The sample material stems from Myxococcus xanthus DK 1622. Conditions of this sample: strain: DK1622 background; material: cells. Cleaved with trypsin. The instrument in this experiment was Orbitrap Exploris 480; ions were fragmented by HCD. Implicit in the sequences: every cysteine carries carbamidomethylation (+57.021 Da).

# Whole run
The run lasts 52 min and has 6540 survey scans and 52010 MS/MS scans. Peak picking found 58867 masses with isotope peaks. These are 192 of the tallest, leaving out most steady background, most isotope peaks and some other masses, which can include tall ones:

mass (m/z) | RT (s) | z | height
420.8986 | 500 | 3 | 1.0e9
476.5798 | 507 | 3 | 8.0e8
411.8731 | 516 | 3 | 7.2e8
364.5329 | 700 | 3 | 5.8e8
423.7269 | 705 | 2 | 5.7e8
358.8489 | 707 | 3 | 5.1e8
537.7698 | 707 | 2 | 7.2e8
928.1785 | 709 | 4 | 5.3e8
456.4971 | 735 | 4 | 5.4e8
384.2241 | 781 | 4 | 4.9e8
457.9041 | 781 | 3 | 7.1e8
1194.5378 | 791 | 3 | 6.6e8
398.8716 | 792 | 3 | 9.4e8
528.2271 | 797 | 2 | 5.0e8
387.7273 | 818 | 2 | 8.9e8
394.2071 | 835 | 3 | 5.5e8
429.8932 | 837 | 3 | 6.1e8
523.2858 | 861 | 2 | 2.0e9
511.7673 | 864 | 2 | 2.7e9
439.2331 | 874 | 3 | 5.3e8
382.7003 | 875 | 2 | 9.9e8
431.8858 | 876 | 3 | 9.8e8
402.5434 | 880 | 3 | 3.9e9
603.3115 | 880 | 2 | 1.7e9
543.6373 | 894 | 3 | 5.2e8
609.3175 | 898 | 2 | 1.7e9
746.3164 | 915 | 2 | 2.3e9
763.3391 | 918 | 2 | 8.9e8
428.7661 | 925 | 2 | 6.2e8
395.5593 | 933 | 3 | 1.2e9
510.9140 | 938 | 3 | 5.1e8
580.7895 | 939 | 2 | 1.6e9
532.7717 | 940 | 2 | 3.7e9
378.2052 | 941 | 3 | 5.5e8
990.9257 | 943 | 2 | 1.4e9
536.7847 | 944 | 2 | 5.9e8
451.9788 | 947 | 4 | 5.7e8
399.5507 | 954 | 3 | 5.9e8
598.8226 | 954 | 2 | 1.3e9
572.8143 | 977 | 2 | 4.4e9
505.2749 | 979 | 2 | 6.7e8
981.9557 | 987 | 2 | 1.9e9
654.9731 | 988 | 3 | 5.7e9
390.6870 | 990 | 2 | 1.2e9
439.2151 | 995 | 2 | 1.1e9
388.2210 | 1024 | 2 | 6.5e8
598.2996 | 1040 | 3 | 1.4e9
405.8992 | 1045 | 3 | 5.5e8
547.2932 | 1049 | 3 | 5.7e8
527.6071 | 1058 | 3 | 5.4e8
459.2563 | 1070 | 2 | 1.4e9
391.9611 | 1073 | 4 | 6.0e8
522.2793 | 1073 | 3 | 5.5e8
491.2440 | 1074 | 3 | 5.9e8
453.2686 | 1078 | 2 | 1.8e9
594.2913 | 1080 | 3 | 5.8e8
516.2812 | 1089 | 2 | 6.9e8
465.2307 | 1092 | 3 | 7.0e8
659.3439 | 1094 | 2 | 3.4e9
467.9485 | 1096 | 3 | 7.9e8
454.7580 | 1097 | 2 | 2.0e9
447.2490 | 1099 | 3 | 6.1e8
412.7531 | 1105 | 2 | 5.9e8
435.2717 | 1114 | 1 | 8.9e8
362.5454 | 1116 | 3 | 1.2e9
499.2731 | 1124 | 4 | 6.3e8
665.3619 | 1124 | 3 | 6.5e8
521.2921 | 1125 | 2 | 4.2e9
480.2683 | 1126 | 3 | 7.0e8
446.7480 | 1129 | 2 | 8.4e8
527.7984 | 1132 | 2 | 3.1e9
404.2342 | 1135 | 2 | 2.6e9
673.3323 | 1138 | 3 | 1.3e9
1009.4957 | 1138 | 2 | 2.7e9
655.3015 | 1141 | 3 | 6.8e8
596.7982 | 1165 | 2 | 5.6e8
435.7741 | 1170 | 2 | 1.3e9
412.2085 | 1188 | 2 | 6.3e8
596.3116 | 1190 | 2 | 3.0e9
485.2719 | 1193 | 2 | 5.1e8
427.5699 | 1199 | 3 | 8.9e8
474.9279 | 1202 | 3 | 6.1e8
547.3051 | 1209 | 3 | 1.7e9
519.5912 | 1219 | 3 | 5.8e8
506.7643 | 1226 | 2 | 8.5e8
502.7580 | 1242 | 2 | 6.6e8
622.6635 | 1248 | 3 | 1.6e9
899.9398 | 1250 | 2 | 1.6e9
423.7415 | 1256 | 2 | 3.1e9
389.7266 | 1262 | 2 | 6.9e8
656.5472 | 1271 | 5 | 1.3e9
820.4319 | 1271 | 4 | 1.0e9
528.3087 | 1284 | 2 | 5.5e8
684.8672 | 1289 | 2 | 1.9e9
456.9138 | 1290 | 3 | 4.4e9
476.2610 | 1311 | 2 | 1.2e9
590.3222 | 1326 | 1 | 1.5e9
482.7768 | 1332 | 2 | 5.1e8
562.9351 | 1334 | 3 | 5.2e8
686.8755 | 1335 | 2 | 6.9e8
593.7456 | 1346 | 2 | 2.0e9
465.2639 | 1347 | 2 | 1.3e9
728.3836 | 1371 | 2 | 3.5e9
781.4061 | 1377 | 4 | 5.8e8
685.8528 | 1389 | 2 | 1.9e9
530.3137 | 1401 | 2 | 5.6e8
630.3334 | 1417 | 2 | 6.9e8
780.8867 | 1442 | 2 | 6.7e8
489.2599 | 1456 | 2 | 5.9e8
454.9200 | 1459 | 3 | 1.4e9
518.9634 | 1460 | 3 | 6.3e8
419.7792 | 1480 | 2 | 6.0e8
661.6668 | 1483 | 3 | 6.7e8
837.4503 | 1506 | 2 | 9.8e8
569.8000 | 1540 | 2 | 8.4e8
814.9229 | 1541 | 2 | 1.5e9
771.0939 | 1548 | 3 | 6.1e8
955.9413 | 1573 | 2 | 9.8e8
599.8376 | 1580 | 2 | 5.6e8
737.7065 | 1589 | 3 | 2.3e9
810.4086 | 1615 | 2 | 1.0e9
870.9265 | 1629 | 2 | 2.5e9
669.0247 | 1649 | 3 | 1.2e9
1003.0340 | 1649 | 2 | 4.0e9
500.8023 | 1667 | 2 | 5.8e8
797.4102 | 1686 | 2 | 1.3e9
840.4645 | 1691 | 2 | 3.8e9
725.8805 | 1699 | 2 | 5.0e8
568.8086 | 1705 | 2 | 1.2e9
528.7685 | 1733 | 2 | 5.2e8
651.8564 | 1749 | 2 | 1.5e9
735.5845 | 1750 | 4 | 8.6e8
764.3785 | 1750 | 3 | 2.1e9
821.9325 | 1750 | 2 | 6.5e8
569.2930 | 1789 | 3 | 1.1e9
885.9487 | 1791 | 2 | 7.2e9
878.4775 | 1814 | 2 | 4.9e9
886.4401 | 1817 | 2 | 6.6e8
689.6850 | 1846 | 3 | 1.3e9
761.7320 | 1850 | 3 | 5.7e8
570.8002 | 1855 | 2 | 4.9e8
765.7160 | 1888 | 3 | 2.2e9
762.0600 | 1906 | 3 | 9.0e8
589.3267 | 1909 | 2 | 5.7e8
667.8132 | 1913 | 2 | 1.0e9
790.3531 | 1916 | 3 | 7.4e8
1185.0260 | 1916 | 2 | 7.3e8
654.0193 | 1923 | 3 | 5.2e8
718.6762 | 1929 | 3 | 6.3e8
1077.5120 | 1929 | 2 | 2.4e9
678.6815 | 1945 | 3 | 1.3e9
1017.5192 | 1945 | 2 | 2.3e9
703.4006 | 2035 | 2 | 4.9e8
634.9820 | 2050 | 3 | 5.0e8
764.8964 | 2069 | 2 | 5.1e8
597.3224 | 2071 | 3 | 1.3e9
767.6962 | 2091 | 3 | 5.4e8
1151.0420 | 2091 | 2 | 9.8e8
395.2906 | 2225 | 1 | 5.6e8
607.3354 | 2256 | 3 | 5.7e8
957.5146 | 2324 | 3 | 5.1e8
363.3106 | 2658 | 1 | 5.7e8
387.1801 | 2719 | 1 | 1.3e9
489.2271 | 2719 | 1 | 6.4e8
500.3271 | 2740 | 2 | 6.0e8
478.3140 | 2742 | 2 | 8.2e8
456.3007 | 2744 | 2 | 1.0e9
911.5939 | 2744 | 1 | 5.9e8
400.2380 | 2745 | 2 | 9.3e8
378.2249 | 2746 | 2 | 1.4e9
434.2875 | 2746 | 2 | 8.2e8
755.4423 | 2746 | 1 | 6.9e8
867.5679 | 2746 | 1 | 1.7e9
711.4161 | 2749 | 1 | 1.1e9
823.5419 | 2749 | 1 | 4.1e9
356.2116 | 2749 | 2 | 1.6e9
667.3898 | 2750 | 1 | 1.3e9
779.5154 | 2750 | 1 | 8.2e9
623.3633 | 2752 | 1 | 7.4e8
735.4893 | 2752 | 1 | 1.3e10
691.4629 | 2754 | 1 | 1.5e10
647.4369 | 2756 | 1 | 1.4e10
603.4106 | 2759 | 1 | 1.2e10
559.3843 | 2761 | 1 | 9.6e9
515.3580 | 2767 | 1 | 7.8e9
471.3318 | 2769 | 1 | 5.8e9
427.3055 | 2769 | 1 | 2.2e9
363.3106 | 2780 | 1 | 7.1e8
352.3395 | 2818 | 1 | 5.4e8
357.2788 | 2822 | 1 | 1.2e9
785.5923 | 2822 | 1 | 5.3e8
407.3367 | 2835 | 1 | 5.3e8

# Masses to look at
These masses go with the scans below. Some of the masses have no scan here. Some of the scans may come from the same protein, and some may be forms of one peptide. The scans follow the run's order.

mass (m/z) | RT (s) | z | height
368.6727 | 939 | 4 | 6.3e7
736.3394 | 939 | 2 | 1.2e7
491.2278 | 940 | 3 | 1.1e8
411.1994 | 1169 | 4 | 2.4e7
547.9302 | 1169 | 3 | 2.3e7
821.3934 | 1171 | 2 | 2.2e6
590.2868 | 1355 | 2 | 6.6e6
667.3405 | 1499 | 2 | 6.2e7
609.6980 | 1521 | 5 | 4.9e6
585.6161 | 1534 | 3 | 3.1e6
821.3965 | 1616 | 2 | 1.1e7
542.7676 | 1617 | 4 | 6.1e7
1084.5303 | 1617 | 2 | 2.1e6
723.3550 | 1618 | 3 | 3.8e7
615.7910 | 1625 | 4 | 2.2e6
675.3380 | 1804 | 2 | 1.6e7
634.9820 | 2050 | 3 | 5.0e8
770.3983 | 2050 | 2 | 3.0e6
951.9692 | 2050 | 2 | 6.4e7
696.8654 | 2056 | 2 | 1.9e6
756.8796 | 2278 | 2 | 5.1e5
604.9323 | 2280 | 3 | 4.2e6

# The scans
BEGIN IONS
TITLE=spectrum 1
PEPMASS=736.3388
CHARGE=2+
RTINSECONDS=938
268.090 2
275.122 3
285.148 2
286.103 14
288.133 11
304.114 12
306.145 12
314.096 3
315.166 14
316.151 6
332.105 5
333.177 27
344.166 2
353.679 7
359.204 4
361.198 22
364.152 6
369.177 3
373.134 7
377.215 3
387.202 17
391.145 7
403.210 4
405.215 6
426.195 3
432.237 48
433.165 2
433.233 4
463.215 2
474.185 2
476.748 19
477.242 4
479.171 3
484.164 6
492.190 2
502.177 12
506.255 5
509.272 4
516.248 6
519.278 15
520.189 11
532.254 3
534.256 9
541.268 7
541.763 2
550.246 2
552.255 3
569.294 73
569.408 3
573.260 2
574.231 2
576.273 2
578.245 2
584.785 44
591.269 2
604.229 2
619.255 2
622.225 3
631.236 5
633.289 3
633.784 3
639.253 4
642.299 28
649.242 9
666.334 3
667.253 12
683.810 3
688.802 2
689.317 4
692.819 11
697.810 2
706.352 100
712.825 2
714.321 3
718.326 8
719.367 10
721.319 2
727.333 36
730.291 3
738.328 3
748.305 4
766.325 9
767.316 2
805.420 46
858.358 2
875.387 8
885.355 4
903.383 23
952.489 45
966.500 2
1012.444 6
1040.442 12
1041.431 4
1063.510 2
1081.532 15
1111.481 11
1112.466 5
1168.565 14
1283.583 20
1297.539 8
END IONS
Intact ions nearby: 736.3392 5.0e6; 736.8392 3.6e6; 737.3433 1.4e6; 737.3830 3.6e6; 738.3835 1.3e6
Possible peptides:
#1 STDSEFVHHAWR: confident
From: Alkyl hydroperoxide reductase C (ahpC, Q1DC07)
Interpreted peaks: y5 at 706.352; y4 at 569.294; y3 at 432.237; y6 at 805.420; y7 at 952.489; y9 2+ at 584.785; p-H2O 2+ at 727.333; y10 2+ at 642.299; b8 at 903.383; y2 at 361.198; y10 at 1283.583; y7 2+ at 476.748; y8 at 1081.532; b3-H2O at 286.103; y9 at 1168.565; b5-H2O at 502.177; b9 at 1040.442; b3 at 304.114; b6 at 667.253; b10 at 1111.481; y11 2+ at 692.819; b5 at 520.189; b7 at 766.325; b6-H2O at 649.242; a8 at 875.387; b4 at 391.145; y8 2+ at 541.268; b4-H2O at 373.134; a9 at 1012.444; SEF internal at 364.152; y6 2+ at 403.210; y10-NH3 2+ at 633.784; HH internal at 275.122; a7 at 738.328; y11-H2O 2+ at 683.810; y10-H2O 2+ at 633.289; SEFV internal at 463.215; a5 at 492.190; y9-NH3 2+ at 576.273

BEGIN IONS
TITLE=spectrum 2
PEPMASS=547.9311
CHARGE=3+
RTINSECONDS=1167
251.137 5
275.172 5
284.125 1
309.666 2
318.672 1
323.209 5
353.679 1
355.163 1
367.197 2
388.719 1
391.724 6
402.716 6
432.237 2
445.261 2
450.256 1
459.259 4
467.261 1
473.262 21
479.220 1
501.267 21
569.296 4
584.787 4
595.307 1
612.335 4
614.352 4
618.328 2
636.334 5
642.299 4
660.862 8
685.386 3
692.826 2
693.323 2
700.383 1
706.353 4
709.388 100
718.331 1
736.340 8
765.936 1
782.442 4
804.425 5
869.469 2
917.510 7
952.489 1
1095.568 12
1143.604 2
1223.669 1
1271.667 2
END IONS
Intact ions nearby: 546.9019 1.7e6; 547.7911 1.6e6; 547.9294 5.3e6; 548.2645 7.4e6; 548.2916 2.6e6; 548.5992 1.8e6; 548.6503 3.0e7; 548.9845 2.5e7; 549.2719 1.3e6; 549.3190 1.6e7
Against scan 1, this peptide measures about 170.11 Da heavier. Recurring here: that scan's y3, y4, y5, y7, y9 2+, y10 2+ and y11 2+.
Possible peptides:
#1 GLSTDSEFVHHAWR: fairly confident
From: Alkyl hydroperoxide reductase C (ahpC, Q1DC07)
Interpreted peaks: y12 2+ at 736.340; y4 at 569.296; y5 at 706.353; y9 2+ at 584.787; y10 2+ at 642.299; y11 2+ M+1 at 693.323; y11 2+ at 692.826; y3 at 432.237; y7 at 952.489; y5 2+ at 353.679

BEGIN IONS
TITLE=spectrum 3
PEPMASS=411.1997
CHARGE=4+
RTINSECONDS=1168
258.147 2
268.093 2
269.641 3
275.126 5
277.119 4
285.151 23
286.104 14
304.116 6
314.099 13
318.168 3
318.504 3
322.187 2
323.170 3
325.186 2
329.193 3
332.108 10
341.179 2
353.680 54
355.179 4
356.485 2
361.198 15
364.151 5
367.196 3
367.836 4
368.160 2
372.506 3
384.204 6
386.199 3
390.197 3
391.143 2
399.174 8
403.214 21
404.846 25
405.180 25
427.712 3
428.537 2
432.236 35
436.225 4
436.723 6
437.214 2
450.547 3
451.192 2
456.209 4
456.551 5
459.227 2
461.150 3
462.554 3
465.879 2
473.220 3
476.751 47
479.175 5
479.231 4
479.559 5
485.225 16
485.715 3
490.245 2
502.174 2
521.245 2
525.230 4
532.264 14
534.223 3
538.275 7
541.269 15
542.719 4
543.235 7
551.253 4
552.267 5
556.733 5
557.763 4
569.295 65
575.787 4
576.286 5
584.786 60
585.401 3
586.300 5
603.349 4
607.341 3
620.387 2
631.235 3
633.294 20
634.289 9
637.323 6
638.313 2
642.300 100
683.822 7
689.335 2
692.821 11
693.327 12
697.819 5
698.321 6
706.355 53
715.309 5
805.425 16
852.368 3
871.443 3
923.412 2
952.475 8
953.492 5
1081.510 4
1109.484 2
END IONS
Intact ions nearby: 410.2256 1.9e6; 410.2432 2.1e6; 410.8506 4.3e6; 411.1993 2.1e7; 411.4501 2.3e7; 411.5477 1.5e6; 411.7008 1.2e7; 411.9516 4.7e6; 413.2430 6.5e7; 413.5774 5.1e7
The same neutral mass as scan 2, at another charge and at about the same time. The peaks in common include that scan's y3, y4, y5, y5 2+, y9 2+, y10 2+ and y11 2+.
Possible peptides:
#1 GLSTDSEFVHHAWR: confident
From: Alkyl hydroperoxide reductase C (ahpC, Q1DC07)
Interpreted peaks: y10 2+ at 642.300; y4 at 569.295; y9 2+ at 584.786; y5 2+ at 353.680; y5 at 706.355; y7 2+ at 476.751; y3 at 432.236; y4 2+ at 285.151; y6 2+ at 403.214; y10-H2O 2+ at 633.294; y6 at 805.425; y8 2+ at 541.269; y2 at 361.198; y8-H2O 2+ at 532.264; STD-H2O internal at 286.104; DSE-H2O internal at 314.099; y11 2+ M+1 at 693.327; y11 2+ at 692.821; DSE internal at 332.108; b6-H2O at 543.235; y11-H2O 2+ at 683.822; FVH internal at 384.204; STD internal at 304.116; SEF internal at 364.151; DSEF internal at 479.175; y9-H2O 2+ M+1 at 576.286; HH internal at 275.126; y4-NH3 at 552.267; y9-H2O 2+ at 575.787; b5-H2O at 456.209; EF internal at 277.119; y7 3+ M+1 at 318.504; y7 3+ at 318.168; y9 3+ at 390.197; y10 3+ at 428.537; b3 at 258.147; y5-NH3 at 689.335; b4-H2O at 341.179; STDS internal at 391.143

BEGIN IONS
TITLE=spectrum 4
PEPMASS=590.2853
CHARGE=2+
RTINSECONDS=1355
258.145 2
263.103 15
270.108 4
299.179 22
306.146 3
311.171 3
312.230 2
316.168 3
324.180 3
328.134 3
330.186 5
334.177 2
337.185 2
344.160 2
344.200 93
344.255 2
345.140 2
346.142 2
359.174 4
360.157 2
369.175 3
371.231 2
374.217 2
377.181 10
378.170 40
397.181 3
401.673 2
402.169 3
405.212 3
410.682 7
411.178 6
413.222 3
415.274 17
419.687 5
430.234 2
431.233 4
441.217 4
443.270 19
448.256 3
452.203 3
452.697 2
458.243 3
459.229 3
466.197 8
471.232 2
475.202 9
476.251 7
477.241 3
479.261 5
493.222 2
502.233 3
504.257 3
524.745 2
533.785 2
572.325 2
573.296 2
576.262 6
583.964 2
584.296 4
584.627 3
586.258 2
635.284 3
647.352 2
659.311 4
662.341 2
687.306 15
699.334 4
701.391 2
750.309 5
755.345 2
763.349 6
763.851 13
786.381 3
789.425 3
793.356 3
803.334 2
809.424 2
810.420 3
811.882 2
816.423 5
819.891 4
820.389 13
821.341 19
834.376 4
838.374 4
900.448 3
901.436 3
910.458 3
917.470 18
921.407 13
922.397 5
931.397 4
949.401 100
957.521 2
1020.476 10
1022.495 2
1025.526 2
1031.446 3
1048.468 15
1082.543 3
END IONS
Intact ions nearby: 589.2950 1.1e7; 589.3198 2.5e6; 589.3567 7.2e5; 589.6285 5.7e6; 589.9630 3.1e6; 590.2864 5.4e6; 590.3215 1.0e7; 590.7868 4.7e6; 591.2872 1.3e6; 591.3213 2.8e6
Possible peptides:
#1 DFTDRDAQVL: confident
From: Alkyl hydroperoxide reductase C (ahpC, Q1DC07)
Interpreted peaks: b8 at 949.401; b7 at 821.341; y8 at 917.470; b9 at 1048.468; b2 at 263.103; a8 at 921.407; a9 at 1020.476; b8 2+ at 475.202; b8-H2O 2+ at 466.197; b7 2+ at 411.178; b6 at 750.309; y7 at 816.423; b8-H2O at 931.397; b7-H2O 2+ at 402.169; b5 at 635.284; y8-NH3 at 900.448; b9-NH3 at 1031.446; b3-H2O at 346.142; b7-H2O at 803.334; y6 at 701.391; b9 2+ at 524.745; RDAQ internal at 471.232

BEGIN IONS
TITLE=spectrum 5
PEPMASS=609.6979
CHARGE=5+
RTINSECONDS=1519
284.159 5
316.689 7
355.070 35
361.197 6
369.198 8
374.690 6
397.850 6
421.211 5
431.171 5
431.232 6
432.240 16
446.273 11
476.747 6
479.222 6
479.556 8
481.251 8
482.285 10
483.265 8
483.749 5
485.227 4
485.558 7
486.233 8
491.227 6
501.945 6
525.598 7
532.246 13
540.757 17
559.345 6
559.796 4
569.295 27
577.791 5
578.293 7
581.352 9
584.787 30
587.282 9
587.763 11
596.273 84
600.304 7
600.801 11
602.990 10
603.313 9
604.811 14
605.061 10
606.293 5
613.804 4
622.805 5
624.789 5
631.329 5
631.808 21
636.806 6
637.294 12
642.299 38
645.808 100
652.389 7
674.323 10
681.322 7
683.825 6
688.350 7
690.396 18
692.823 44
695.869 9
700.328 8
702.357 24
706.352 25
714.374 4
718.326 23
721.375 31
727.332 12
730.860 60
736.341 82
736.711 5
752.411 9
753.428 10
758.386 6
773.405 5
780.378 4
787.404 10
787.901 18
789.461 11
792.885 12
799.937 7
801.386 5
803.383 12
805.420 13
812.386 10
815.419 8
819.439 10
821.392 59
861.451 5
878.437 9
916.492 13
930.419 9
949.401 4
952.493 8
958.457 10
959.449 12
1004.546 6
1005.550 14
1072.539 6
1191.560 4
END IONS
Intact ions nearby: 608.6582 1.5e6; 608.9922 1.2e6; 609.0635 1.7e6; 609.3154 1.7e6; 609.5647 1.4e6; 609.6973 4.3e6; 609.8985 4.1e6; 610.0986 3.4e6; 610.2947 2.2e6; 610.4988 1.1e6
Relative to scan 2, this peptide measures about 1402.68 Da heavier. Recurring here: that scan's y3, y4, y5, y7, y9 2+, y10 2+, y11 2+ and y12 2+.
Possible peptides:
#1 NKDFTDRDAQVLGLSTDSEFVHHAWR: confident
From: Alkyl hydroperoxide reductase C (ahpC, Q1DC07)
Interpreted peaks: b11 2+ at 645.808; b10 2+ at 596.273; y12 2+ at 736.341; b13 2+ at 730.860; y14 2+ at 821.392; y11 2+ at 692.823; y10 2+ at 642.299; y9 2+ at 584.787; y4 at 569.295; y5 at 706.352; b12 2+ at 702.357; b14 2+ M+1 at 787.901; y3 at 432.240; b9 2+ at 532.246; y6 at 805.420; y13 2+ at 792.885; b11-NH3 2+ at 637.294; y12-H2O 2+ at 727.332; b10-NH3 2+ at 587.763; y14-H2O 2+ at 812.386; b14 2+ at 787.404; y7 at 952.493; a5 at 578.293; y12 3+ at 491.227; b11-H2O 2+ at 636.806; y2 at 361.197; b10 3+ at 397.850; y11-H2O 2+ at 683.825; y7 2+ at 476.747; b5 at 606.293; b21 3+ at 780.378

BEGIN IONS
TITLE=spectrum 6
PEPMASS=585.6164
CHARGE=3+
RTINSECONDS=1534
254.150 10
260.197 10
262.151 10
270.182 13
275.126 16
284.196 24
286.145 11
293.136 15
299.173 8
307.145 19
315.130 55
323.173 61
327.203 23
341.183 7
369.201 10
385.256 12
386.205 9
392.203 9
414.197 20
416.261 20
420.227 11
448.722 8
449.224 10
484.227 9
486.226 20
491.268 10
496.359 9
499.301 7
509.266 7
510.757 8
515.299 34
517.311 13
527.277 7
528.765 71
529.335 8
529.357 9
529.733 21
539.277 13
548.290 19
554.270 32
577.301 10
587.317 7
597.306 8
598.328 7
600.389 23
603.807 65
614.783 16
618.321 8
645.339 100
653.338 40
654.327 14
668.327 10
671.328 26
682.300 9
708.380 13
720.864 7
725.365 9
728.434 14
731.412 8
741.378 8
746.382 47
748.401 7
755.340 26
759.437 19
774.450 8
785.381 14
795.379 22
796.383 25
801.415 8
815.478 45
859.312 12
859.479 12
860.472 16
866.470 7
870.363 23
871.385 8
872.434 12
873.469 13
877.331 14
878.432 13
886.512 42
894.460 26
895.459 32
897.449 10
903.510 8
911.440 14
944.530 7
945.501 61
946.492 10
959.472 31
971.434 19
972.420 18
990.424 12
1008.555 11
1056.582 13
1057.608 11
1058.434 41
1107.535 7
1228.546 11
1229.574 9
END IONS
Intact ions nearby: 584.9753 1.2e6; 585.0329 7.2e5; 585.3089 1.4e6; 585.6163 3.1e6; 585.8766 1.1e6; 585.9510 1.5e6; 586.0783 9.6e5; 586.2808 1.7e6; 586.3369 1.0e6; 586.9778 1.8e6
Possible peptides:
#1 DAQVLGLSTDSEFVHH: confident
From: Alkyl hydroperoxide reductase C (ahpC, Q1DC07)
Interpreted peaks: b3 at 315.130; y9 at 1058.434; y12 2+ at 671.328; y6 at 755.340; y7 at 870.363; y9 2+ at 529.733; b4 at 414.197; y8 at 971.434; y11 2+ at 614.783; y2-H2O at 275.126; y2 at 293.136; y4 at 539.277; y11 at 1228.546; y5 at 668.327; a4 at 386.205; y3 at 392.203; y13 2+ at 720.864; b5-H2O at 509.266; b5 at 527.277

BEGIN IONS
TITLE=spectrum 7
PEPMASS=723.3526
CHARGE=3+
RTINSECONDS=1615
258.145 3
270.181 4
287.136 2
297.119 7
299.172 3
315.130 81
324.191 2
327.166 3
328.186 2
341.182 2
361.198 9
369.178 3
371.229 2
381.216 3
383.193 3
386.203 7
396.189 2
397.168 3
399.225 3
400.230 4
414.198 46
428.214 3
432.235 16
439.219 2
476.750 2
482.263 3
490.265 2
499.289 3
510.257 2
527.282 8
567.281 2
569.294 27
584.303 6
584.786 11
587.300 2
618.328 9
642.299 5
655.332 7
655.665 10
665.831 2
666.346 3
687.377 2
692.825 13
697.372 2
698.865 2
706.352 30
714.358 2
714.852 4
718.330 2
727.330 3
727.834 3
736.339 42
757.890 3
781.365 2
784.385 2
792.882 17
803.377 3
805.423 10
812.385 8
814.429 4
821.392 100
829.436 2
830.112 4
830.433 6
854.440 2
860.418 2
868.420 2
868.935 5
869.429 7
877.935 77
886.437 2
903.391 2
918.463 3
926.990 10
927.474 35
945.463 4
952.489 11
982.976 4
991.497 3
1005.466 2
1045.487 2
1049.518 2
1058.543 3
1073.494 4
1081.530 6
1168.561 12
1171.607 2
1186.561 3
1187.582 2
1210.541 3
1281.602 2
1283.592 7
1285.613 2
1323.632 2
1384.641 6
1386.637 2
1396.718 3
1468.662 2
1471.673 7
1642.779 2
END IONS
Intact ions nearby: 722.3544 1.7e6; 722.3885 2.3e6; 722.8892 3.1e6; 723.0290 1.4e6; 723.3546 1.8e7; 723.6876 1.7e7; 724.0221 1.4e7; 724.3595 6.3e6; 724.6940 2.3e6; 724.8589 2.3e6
Against scan 6, the neutral mass is about 413.21 Da heavier. The peaks in common include scan 6's b3, b4 and b5. Moved by the same mass: that scan's y2 to 706.352 (y5 here), y3 to 805.423 (y6 here), y4 to 952.489 (y7 here), y5 to 1081.530 (y8 here), y6 to 1168.561 (y9 here).
Possible peptides:
#1 DAQVLGLSTDSEFVHHAWR: confident
From: Alkyl hydroperoxide reductase C (ahpC, Q1DC07)
Interpreted peaks: y14 2+ at 821.392; b3 at 315.130; y15 2+ at 877.935; b4 at 414.198; y12 2+ at 736.339; y16 2+ at 927.474; y5 at 706.352; y4 at 569.294; y13 2+ at 792.882; y3 at 432.235; y11 2+ at 692.825; y9 at 1168.561; y9 2+ at 584.786; y7 at 952.489; y6 at 805.423; y2 at 361.198; b5 at 527.282; y14-H2O 2+ at 812.385; y10 at 1283.592; y15-H2O 2+ M+1 at 869.429; y12 at 1471.673; a4 at 386.203; b3-H2O at 297.119; b6 at 584.303; y11 at 1384.641; y8 at 1081.530; y15-H2O 2+ at 868.935; y10 2+ at 642.299; VLG internal at 270.181; y17-NH3 2+ at 982.976; y17 2+ at 991.497; a5 at 499.289; y12-H2O 2+ M+1 at 727.834; y12-H2O 2+ at 727.330; y16-H2O 2+ at 918.463; AQV internal at 299.172; GLS internal at 258.145; b4-NH3 at 397.168; y7 2+ at 476.750; a3 at 287.136; b4-H2O at 396.189; b5-NH3 at 510.257; b6-NH3 at 567.281; LGLS internal at 371.229

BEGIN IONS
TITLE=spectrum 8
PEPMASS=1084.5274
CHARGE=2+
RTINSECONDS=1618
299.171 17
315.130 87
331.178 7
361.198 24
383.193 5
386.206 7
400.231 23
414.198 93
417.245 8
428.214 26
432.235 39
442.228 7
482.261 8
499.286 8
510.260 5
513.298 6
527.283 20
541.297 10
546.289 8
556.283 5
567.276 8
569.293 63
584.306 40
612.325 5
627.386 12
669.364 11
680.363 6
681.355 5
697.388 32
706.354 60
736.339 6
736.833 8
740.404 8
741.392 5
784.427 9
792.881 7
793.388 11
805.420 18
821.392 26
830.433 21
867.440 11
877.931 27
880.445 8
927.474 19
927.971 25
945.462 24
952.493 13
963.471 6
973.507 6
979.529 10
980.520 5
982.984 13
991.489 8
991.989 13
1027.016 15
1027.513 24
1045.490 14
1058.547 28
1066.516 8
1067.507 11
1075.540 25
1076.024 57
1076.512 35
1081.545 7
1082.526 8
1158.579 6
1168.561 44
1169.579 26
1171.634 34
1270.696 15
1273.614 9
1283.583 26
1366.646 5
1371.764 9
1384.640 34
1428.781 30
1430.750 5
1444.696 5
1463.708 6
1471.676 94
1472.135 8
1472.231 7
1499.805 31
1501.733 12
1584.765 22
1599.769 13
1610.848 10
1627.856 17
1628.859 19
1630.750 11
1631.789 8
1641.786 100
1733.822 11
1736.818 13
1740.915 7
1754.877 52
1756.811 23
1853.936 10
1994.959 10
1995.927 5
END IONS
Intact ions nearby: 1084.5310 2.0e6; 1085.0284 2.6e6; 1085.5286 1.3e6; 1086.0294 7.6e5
Same neutral mass as scan 7, in a different charge state and at about the same time. Recurring here: that scan's y11, y12, y12 2+, y13 2+, y14 2+, y15 2+, y16 2+ and y17 2+.
Possible peptides:
#1 DAQVLGLSTDSEFVHHAWR: confident
From: Alkyl hydroperoxide reductase C (ahpC, Q1DC07)
Interpreted peaks: y14 at 1641.786; y12 at 1471.676; b4 at 414.198; b3 at 315.130; y4 at 569.293; y5 at 706.354; p-NH3 2+ at 1076.024; y15 at 1754.877; y9 at 1168.561; b6 at 584.306; y3 at 432.235; y11 at 1384.640; b7 at 697.388; y15 2+ at 877.931; y14 2+ at 821.392; y10 at 1283.583; y16 2+ M+1 at 927.971; p-H2O 2+ at 1075.540; y18 2+ M+1 at 1027.513; y2 at 361.198; y13 at 1584.765; b5 at 527.283; y16 2+ at 927.474; y6 at 805.420; AQV internal at 299.171; y18 2+ at 1027.016; b15 at 1599.769; y7 at 952.493; b16 at 1736.818; y17 2+ M+1 at 991.989; y17-NH3 2+ at 982.984; y13 2+ M+1 at 793.388; b9-H2O at 867.440; y16 at 1853.936; b8 at 784.427; a5 at 499.286; y17 2+ at 991.489; b6-NH3 at 567.276; y13 2+ at 792.881; a4 at 386.206; y8 at 1081.545; y12 2+ at 736.339; b7-NH3 at 680.363; y11-H2O at 1366.646; b14-H2O at 1444.696; b5-NH3 at 510.260

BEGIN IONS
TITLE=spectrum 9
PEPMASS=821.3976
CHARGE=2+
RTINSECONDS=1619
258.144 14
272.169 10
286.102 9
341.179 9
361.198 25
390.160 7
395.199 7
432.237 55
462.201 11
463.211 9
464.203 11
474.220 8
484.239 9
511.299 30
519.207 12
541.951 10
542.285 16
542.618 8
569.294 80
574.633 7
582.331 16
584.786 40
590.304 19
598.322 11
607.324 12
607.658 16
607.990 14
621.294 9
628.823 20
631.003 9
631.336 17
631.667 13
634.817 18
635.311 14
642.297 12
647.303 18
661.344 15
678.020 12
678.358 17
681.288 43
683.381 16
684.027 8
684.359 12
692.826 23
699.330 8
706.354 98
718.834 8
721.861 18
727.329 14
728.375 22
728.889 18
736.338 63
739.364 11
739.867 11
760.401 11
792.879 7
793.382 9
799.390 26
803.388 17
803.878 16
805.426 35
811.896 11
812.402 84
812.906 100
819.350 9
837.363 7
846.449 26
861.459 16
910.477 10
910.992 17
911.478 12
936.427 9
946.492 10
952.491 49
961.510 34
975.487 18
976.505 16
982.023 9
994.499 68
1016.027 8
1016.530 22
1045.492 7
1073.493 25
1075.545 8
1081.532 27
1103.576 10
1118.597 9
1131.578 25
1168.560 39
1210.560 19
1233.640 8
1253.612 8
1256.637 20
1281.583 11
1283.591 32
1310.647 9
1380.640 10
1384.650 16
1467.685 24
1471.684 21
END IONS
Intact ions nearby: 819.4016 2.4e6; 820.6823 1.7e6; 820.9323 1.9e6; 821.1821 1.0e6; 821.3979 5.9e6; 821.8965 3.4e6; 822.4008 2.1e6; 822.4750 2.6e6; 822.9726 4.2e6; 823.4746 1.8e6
The same neutral mass as scan 2, at another charge, but 8 min later. Shared peaks include scan 2's y3, y4, y5, y7, y9 2+, y10 2+, y11 2+ and y12 2+.
Possible peptides:
#1 GLSTDSEFVHHAWR: fairly confident
From: Alkyl hydroperoxide reductase C (ahpC, Q1DC07)
Interpreted peaks: y5 at 706.354; y4 at 569.294; y12 2+ at 736.338; y3 at 432.237; y7 at 952.491; y9 2+ at 584.786; y9 at 1168.560; y6 at 805.426; y10 at 1283.591; y8 at 1081.532; b10 at 1073.493; y2 at 361.198; b13 at 1467.685; y11 2+ at 692.826; y12 at 1471.684; b11 at 1210.560; y11 at 1384.650; b3 at 258.144; y12-H2O 2+ at 727.329; y10 2+ at 642.297; b12 at 1281.583; b4-H2O at 341.179; y13 2+ M+1 at 793.382; b9 at 936.427; b8-H2O at 819.350; b5 at 474.220; a10 at 1045.492; y13 2+ at 792.879; b8 at 837.363

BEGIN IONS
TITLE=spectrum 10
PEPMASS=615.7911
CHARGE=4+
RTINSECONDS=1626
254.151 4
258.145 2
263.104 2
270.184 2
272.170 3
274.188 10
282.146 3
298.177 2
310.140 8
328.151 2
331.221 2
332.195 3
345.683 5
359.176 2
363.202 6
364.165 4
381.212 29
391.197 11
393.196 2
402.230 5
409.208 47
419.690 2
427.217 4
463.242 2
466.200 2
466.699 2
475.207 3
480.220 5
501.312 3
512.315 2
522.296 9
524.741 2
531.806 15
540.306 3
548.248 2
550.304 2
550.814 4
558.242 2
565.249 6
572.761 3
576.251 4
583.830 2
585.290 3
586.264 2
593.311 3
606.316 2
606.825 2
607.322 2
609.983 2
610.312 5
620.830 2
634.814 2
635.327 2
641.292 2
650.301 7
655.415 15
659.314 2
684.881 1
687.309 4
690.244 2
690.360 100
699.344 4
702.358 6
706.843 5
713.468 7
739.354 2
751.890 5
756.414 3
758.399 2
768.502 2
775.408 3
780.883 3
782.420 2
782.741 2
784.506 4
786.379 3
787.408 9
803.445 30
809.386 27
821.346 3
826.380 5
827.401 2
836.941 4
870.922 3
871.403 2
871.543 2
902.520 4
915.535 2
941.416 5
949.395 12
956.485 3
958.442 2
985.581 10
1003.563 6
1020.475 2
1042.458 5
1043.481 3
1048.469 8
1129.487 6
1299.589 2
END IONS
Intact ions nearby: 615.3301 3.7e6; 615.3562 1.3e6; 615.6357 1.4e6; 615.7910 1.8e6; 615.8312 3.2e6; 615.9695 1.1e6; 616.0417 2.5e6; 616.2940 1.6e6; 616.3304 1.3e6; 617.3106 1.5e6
Compared with scan 4, the neutral mass is about 1280.58 Da heavier. The peaks in common include scan 4's b2, b7, b8, b8 2+, b9 and b9 2+.
Possible peptides:
#1 DFTDRDAQVLGLSTDSEFVHHA: confident
From: Alkyl hydroperoxide reductase C (ahpC, Q1DC07)
Interpreted peaks: b15-NH3 2+ at 809.386; b8 at 949.395; b9 at 1048.469; y12 2+ at 650.301; y10 at 1129.487; y10 2+ at 565.249; y7 at 826.380; y8 at 941.416; y5 at 610.312; y13 2+ at 706.843; y9 at 1042.458; b7 at 821.346; b8 2+ at 475.207; b10-NH3 2+ at 572.761; b8-NH3 2+ at 466.699; b2 at 263.104; y4 at 463.242; y6 at 739.354; a9 at 1020.475; y12-H2O 2+ at 641.292; b9 2+ at 524.741; b8-H2O 2+ at 466.200; y12 at 1299.589

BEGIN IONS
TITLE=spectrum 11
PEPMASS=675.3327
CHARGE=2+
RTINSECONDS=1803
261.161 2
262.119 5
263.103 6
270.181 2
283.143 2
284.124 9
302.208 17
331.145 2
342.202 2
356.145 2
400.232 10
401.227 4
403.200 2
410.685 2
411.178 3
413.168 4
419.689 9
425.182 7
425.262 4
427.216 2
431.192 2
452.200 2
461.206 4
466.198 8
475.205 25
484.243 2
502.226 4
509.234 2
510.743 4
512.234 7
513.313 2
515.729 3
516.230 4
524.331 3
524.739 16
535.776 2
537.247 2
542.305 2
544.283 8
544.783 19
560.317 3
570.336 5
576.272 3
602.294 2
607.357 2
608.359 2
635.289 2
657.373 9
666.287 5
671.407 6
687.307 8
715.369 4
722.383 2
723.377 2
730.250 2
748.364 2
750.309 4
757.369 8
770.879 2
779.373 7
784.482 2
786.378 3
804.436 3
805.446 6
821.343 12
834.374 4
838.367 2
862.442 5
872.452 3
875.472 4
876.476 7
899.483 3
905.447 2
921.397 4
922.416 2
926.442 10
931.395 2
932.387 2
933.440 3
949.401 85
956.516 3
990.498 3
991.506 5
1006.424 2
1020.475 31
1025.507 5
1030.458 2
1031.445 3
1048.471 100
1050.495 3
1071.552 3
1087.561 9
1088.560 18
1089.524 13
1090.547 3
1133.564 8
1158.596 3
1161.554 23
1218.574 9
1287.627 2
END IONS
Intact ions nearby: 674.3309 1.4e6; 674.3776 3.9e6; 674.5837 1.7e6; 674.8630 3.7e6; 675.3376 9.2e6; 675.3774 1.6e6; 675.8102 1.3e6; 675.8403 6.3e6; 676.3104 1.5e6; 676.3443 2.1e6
Against scan 4, this peptide measures about 170.09 Da heavier. Recurring here: scan 4's b2, b6, b7, b7 2+, b8, b8 2+, b9 and b9 2+.
Possible peptides:
#1 DFTDRDAQVLGL: fairly confident
From: Alkyl hydroperoxide reductase C (ahpC, Q1DC07)
Interpreted peaks: b9 at 1048.471; b8 at 949.401; a9 at 1020.475; b8 2+ at 475.205; b10 at 1161.554; y3 at 302.208; b9 2+ at 524.739; b7 at 821.343; b11 at 1218.574; b8-H2O 2+ at 466.198; a10 at 1133.564; b2 at 263.103; b9-NH3 2+ at 516.230; b6 at 750.309; b9-NH3 at 1031.445; b9-H2O 2+ at 515.729; b7 2+ at 411.178; b9-H2O at 1030.458; VLG internal at 270.181; y10-NH3 2+ at 535.776; b8-H2O at 931.395

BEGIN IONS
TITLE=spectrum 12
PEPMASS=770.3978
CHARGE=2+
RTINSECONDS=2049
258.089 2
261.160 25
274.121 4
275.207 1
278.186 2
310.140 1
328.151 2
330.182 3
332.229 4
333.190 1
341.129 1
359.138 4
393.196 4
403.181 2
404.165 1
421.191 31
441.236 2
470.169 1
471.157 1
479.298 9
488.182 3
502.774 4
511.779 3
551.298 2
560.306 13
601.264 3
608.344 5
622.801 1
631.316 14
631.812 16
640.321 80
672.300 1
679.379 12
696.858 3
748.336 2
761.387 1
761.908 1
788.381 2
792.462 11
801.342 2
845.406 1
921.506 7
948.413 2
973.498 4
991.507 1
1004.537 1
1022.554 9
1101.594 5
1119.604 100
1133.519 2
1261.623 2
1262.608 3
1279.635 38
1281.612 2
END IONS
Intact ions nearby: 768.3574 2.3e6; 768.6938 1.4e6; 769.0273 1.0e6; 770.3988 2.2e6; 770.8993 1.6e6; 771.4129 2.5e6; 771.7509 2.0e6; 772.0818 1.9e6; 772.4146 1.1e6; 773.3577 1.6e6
Possible peptides:
#1 FICPTEIAEFGKK: confident
From: Alkyl hydroperoxide reductase C (ahpC, Q1DC07)
Interpreted peaks: y10 at 1119.604; y11 2+ at 640.321; y11 at 1279.635; b3 at 421.191; b2 at 261.160; y11-NH3 2+ at 631.812; y11-H2O 2+ at 631.316; y10 2+ at 560.306; y6 at 679.379; y7 at 792.462; y9 at 1022.554; y4 at 479.298; y8 at 921.506; y10-H2O at 1101.594; y5 at 608.344; a3 at 393.196; y9-H2O 2+ at 502.774; IC internal at 274.121; y3 at 332.229; CPT internal at 359.138; y9 2+ at 511.779; CPTE internal at 488.182; y11-NH3 at 1262.608; y12 2+ at 696.858; b3-H2O at 403.181; CP internal at 258.089; y10-H2O 2+ at 551.298; PTEI internal at 441.236; y11-H2O at 1261.623; b6 at 748.336; PTE internal at 328.151; y2 at 275.207; y9-H2O at 1004.537; CPT-H2O internal at 341.129; p-H2O 2+ at 761.387; PTE-H2O internal at 310.140; FGK internal at 333.190

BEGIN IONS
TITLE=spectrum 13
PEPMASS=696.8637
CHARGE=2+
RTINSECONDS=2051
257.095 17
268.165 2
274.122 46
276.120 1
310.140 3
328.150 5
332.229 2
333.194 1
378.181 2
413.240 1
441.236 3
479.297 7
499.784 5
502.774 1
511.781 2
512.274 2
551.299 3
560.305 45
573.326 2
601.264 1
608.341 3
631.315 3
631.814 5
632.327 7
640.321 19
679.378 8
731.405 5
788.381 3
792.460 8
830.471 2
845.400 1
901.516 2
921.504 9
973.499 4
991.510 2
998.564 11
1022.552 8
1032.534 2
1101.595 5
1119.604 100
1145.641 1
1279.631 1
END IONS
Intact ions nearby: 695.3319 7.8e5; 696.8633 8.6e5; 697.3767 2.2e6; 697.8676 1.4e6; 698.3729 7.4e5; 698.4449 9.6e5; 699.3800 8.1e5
Against scan 12, the neutral mass is about 147.07 Da lighter. The peaks in common include that scan's y7, y8, y9, y9 2+, y10, y10 2+, y11 and y11 2+. Shifted by that mass: scan 12's b3 to 274.122 (b2 here), b6 to 601.264 (b5 here).
Possible peptides:
#1 ICPTEIAEFGKK: confident
From: Alkyl hydroperoxide reductase C (ahpC, Q1DC07)
Interpreted peaks: y10 at 1119.604; b2 at 274.122; y10 2+ at 560.305; y11 2+ at 640.321; y8 at 921.504; y6 at 679.378; y9 at 1022.552; y7 at 792.460; y4 at 479.297; y10-H2O at 1101.595; y11-NH3 2+ at 631.814; PTE internal at 328.150; y5 at 608.341; PTE-H2O internal at 310.140; y11-H2O 2+ at 631.315; y10-H2O 2+ at 551.299; PTEI internal at 441.236; PTEIA internal at 512.274; y3 at 332.229; y9 2+ at 511.781; FGK internal at 333.194; y11 at 1279.631; b5 at 601.264; y9-H2O 2+ at 502.774

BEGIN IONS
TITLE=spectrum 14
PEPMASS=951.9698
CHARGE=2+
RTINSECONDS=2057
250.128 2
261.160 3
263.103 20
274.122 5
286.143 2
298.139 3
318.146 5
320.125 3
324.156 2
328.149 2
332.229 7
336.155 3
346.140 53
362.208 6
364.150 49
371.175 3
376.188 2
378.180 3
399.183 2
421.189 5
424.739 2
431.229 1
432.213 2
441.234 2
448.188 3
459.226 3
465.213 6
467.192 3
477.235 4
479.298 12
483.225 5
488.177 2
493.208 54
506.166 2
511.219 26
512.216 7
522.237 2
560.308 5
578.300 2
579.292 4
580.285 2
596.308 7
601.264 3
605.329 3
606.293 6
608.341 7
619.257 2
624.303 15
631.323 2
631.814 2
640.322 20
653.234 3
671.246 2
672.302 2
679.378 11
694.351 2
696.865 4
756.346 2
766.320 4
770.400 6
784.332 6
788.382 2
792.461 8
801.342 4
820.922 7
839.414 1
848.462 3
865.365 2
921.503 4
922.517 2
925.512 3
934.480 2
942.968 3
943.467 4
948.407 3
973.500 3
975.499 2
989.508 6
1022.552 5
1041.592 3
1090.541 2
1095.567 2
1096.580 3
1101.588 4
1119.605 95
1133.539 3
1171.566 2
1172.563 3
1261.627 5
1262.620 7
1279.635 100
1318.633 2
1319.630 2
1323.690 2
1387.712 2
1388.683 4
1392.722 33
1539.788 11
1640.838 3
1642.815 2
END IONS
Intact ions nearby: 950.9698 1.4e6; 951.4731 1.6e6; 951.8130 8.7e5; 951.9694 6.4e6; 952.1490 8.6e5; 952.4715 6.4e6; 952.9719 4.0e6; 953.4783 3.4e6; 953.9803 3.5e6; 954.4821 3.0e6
Against scan 12, the neutral mass is about 363.14 Da heavier. The two peak together, so the shorter may have broken off the longer in the ion source. The peaks in common include that scan's y7, y8, y9, y10, y10 2+, y11, y11 2+ and y12 2+. Shifted by that mass: that scan's b2 to 624.303 (b5 here), b3 to 784.332 (b6 here).
Possible peptides:
#1 DFTFICPTEIAEFGKK: confident
From: Alkyl hydroperoxide reductase C (ahpC, Q1DC07)
Interpreted peaks: y11 at 1279.635; y10 at 1119.605; b4-H2O at 493.208; b3-H2O at 346.140; b3 at 364.150; y12 at 1392.722; b4 at 511.219; y11 2+ at 640.322; b2 at 263.103; b5 at 624.303; y4 at 479.298; y6 at 679.378; y13 at 1539.788; y7 at 792.461; y11-NH3 at 1262.620; y5 at 608.341; a5 at 596.308; y3 at 332.229; y14 2+ at 820.922; y13 2+ at 770.400; b5-H2O at 606.293; TFI internal at 362.208; b6 at 784.332; FIC internal at 421.189; IC internal at 274.122; y9 at 1022.552; a4 at 483.225; y10 2+ at 560.308; y11-H2O at 1261.627; y8 at 921.503; y12 2+ at 696.865; y10-H2O at 1101.588; b6-H2O at 766.320; p-H2O 2+ M+1 at 943.467; FI internal at 261.160; y14 at 1640.838; p-H2O 2+ at 942.968; a3 at 336.155; ICP internal at 371.175; y11-NH3 2+ at 631.814; PTEI internal at 441.234; TFIC internal at 522.237; PTE internal at 328.149

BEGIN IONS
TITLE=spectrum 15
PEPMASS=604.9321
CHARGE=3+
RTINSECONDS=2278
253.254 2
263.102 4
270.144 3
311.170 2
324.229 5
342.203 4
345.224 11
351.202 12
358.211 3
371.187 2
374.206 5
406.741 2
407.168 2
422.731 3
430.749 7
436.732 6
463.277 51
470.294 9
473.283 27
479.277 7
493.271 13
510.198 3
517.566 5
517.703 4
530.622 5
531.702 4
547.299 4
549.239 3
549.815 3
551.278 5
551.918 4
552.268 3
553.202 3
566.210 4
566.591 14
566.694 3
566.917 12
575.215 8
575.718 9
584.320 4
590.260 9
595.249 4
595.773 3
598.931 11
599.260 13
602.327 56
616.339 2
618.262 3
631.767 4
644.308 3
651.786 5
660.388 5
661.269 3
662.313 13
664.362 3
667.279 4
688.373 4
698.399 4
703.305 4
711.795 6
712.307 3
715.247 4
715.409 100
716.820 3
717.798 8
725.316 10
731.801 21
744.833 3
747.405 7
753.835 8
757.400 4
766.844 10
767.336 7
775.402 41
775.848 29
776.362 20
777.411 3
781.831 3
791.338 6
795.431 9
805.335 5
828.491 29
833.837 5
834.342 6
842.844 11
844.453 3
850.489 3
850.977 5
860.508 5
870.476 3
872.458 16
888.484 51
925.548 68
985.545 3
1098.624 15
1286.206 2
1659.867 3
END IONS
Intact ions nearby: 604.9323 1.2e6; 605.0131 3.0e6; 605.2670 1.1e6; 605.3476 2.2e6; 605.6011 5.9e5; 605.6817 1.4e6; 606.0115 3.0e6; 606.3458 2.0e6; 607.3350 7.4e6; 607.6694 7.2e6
Possible peptides:
#1 DFTFICPTEIAEFGK + a calcium ion in place of two protons (+37.947 Da) (site open): tentative
From: Alkyl hydroperoxide reductase C (ahpC, Q1DC07), if the peptide is right
Interpreted peaks: y13 2+ at 775.848; y14 3+ at 566.591; p-NH3 3+ at 599.260; y3 at 351.202; p-H2O 3+ at 598.931; y12 2+ at 725.316; y13-H2O 2+ at 766.844; y13-NH3 2+ at 767.336; y5 at 551.278; y11 2+ at 651.786; y13 3+ at 517.566; y10 2+ at 595.249; b2 at 263.102; y6 at 664.362; y12-NH3 2+ at 716.820

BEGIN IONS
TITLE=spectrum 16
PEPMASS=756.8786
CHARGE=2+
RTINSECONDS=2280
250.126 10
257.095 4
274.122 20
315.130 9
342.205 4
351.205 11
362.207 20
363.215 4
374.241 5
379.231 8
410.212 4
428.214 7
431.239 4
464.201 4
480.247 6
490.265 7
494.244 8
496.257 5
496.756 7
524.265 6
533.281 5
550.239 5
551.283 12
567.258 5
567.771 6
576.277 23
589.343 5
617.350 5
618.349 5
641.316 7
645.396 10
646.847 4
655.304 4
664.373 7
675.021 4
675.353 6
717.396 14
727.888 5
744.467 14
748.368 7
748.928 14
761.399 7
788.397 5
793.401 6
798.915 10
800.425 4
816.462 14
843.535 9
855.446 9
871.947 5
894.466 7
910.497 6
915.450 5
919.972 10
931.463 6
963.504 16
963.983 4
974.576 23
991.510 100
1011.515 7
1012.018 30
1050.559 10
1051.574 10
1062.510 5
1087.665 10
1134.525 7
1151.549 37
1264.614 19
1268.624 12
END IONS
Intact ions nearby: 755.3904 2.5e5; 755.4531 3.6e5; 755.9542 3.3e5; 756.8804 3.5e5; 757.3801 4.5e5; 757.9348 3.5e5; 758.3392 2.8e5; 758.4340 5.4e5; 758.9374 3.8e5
Possible peptides:
#1 TFICPTEIAEFGK: fairly confident
From: Alkyl hydroperoxide reductase C (ahpC, Q1DC07)
Interpreted peaks: y9 at 991.510; y10 at 1151.549; y10 2+ at 576.277; b3 at 362.207; y11 at 1264.614; y5 at 551.283; y3 at 351.205; y6 at 664.373; PTEIAE internal at 641.316; p-NH3 2+ at 748.368; y8 at 894.466; y10-NH3 at 1134.525; y9 2+ M+1 at 496.756; y7 at 793.401; y4 at 480.247; y10-NH3 2+ at 567.771; y9 2+ at 496.257; y10-H2O 2+ at 567.258; y5-H2O at 533.281

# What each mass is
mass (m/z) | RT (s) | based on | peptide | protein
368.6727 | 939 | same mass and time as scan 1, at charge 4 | STDSEFVHHAWR | ahpC
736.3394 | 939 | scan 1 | STDSEFVHHAWR | ahpC
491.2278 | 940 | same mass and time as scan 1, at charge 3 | STDSEFVHHAWR | ahpC
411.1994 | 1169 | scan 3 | GLSTDSEFVHHAWR | ahpC
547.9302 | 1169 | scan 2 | GLSTDSEFVHHAWR | ahpC
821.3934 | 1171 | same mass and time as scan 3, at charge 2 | GLSTDSEFVHHAWR | ahpC
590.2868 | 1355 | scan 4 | DFTDRDAQVL | ahpC
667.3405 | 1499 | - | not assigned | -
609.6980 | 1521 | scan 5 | NKDFTDRDAQVLGLSTDSEFVHHAWR | ahpC
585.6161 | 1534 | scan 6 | DAQVLGLSTDSEFVHH | ahpC
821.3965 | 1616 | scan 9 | GLSTDSEFVHHAWR | ahpC
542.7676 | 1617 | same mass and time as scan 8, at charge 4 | DAQVLGLSTDSEFVHHAWR | ahpC
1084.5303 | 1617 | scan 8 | DAQVLGLSTDSEFVHHAWR | ahpC
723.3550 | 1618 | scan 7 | DAQVLGLSTDSEFVHHAWR | ahpC
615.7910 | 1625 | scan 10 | DFTDRDAQVLGLSTDSEFVHHA | ahpC
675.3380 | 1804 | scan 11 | DFTDRDAQVLGL | ahpC
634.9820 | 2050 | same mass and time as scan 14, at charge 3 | DFTFICPTEIAEFGKK | ahpC
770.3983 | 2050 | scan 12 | FICPTEIAEFGKK | ahpC
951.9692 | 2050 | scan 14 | DFTFICPTEIAEFGKK | ahpC
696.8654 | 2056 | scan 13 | ICPTEIAEFGKK | ahpC
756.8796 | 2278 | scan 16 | TFICPTEIAEFGK | ahpC
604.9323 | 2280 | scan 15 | DFTFICPTEIAEFGK plus a calcium ion in place of two protons (+37.947 Da), site not determined (only a guess) | ahpC, if the peptide is right

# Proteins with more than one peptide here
- Scans 1, 2, 3, 4, 5, 6, 7, 8, 9, 10, 11, 12, 13, 14 and 16: 12 peptides of Alkyl hydroperoxide reductase C (ahpC, Q1DC07). These scans cover residues 46-87 of its 184 residues. Scan 15 may belong here too.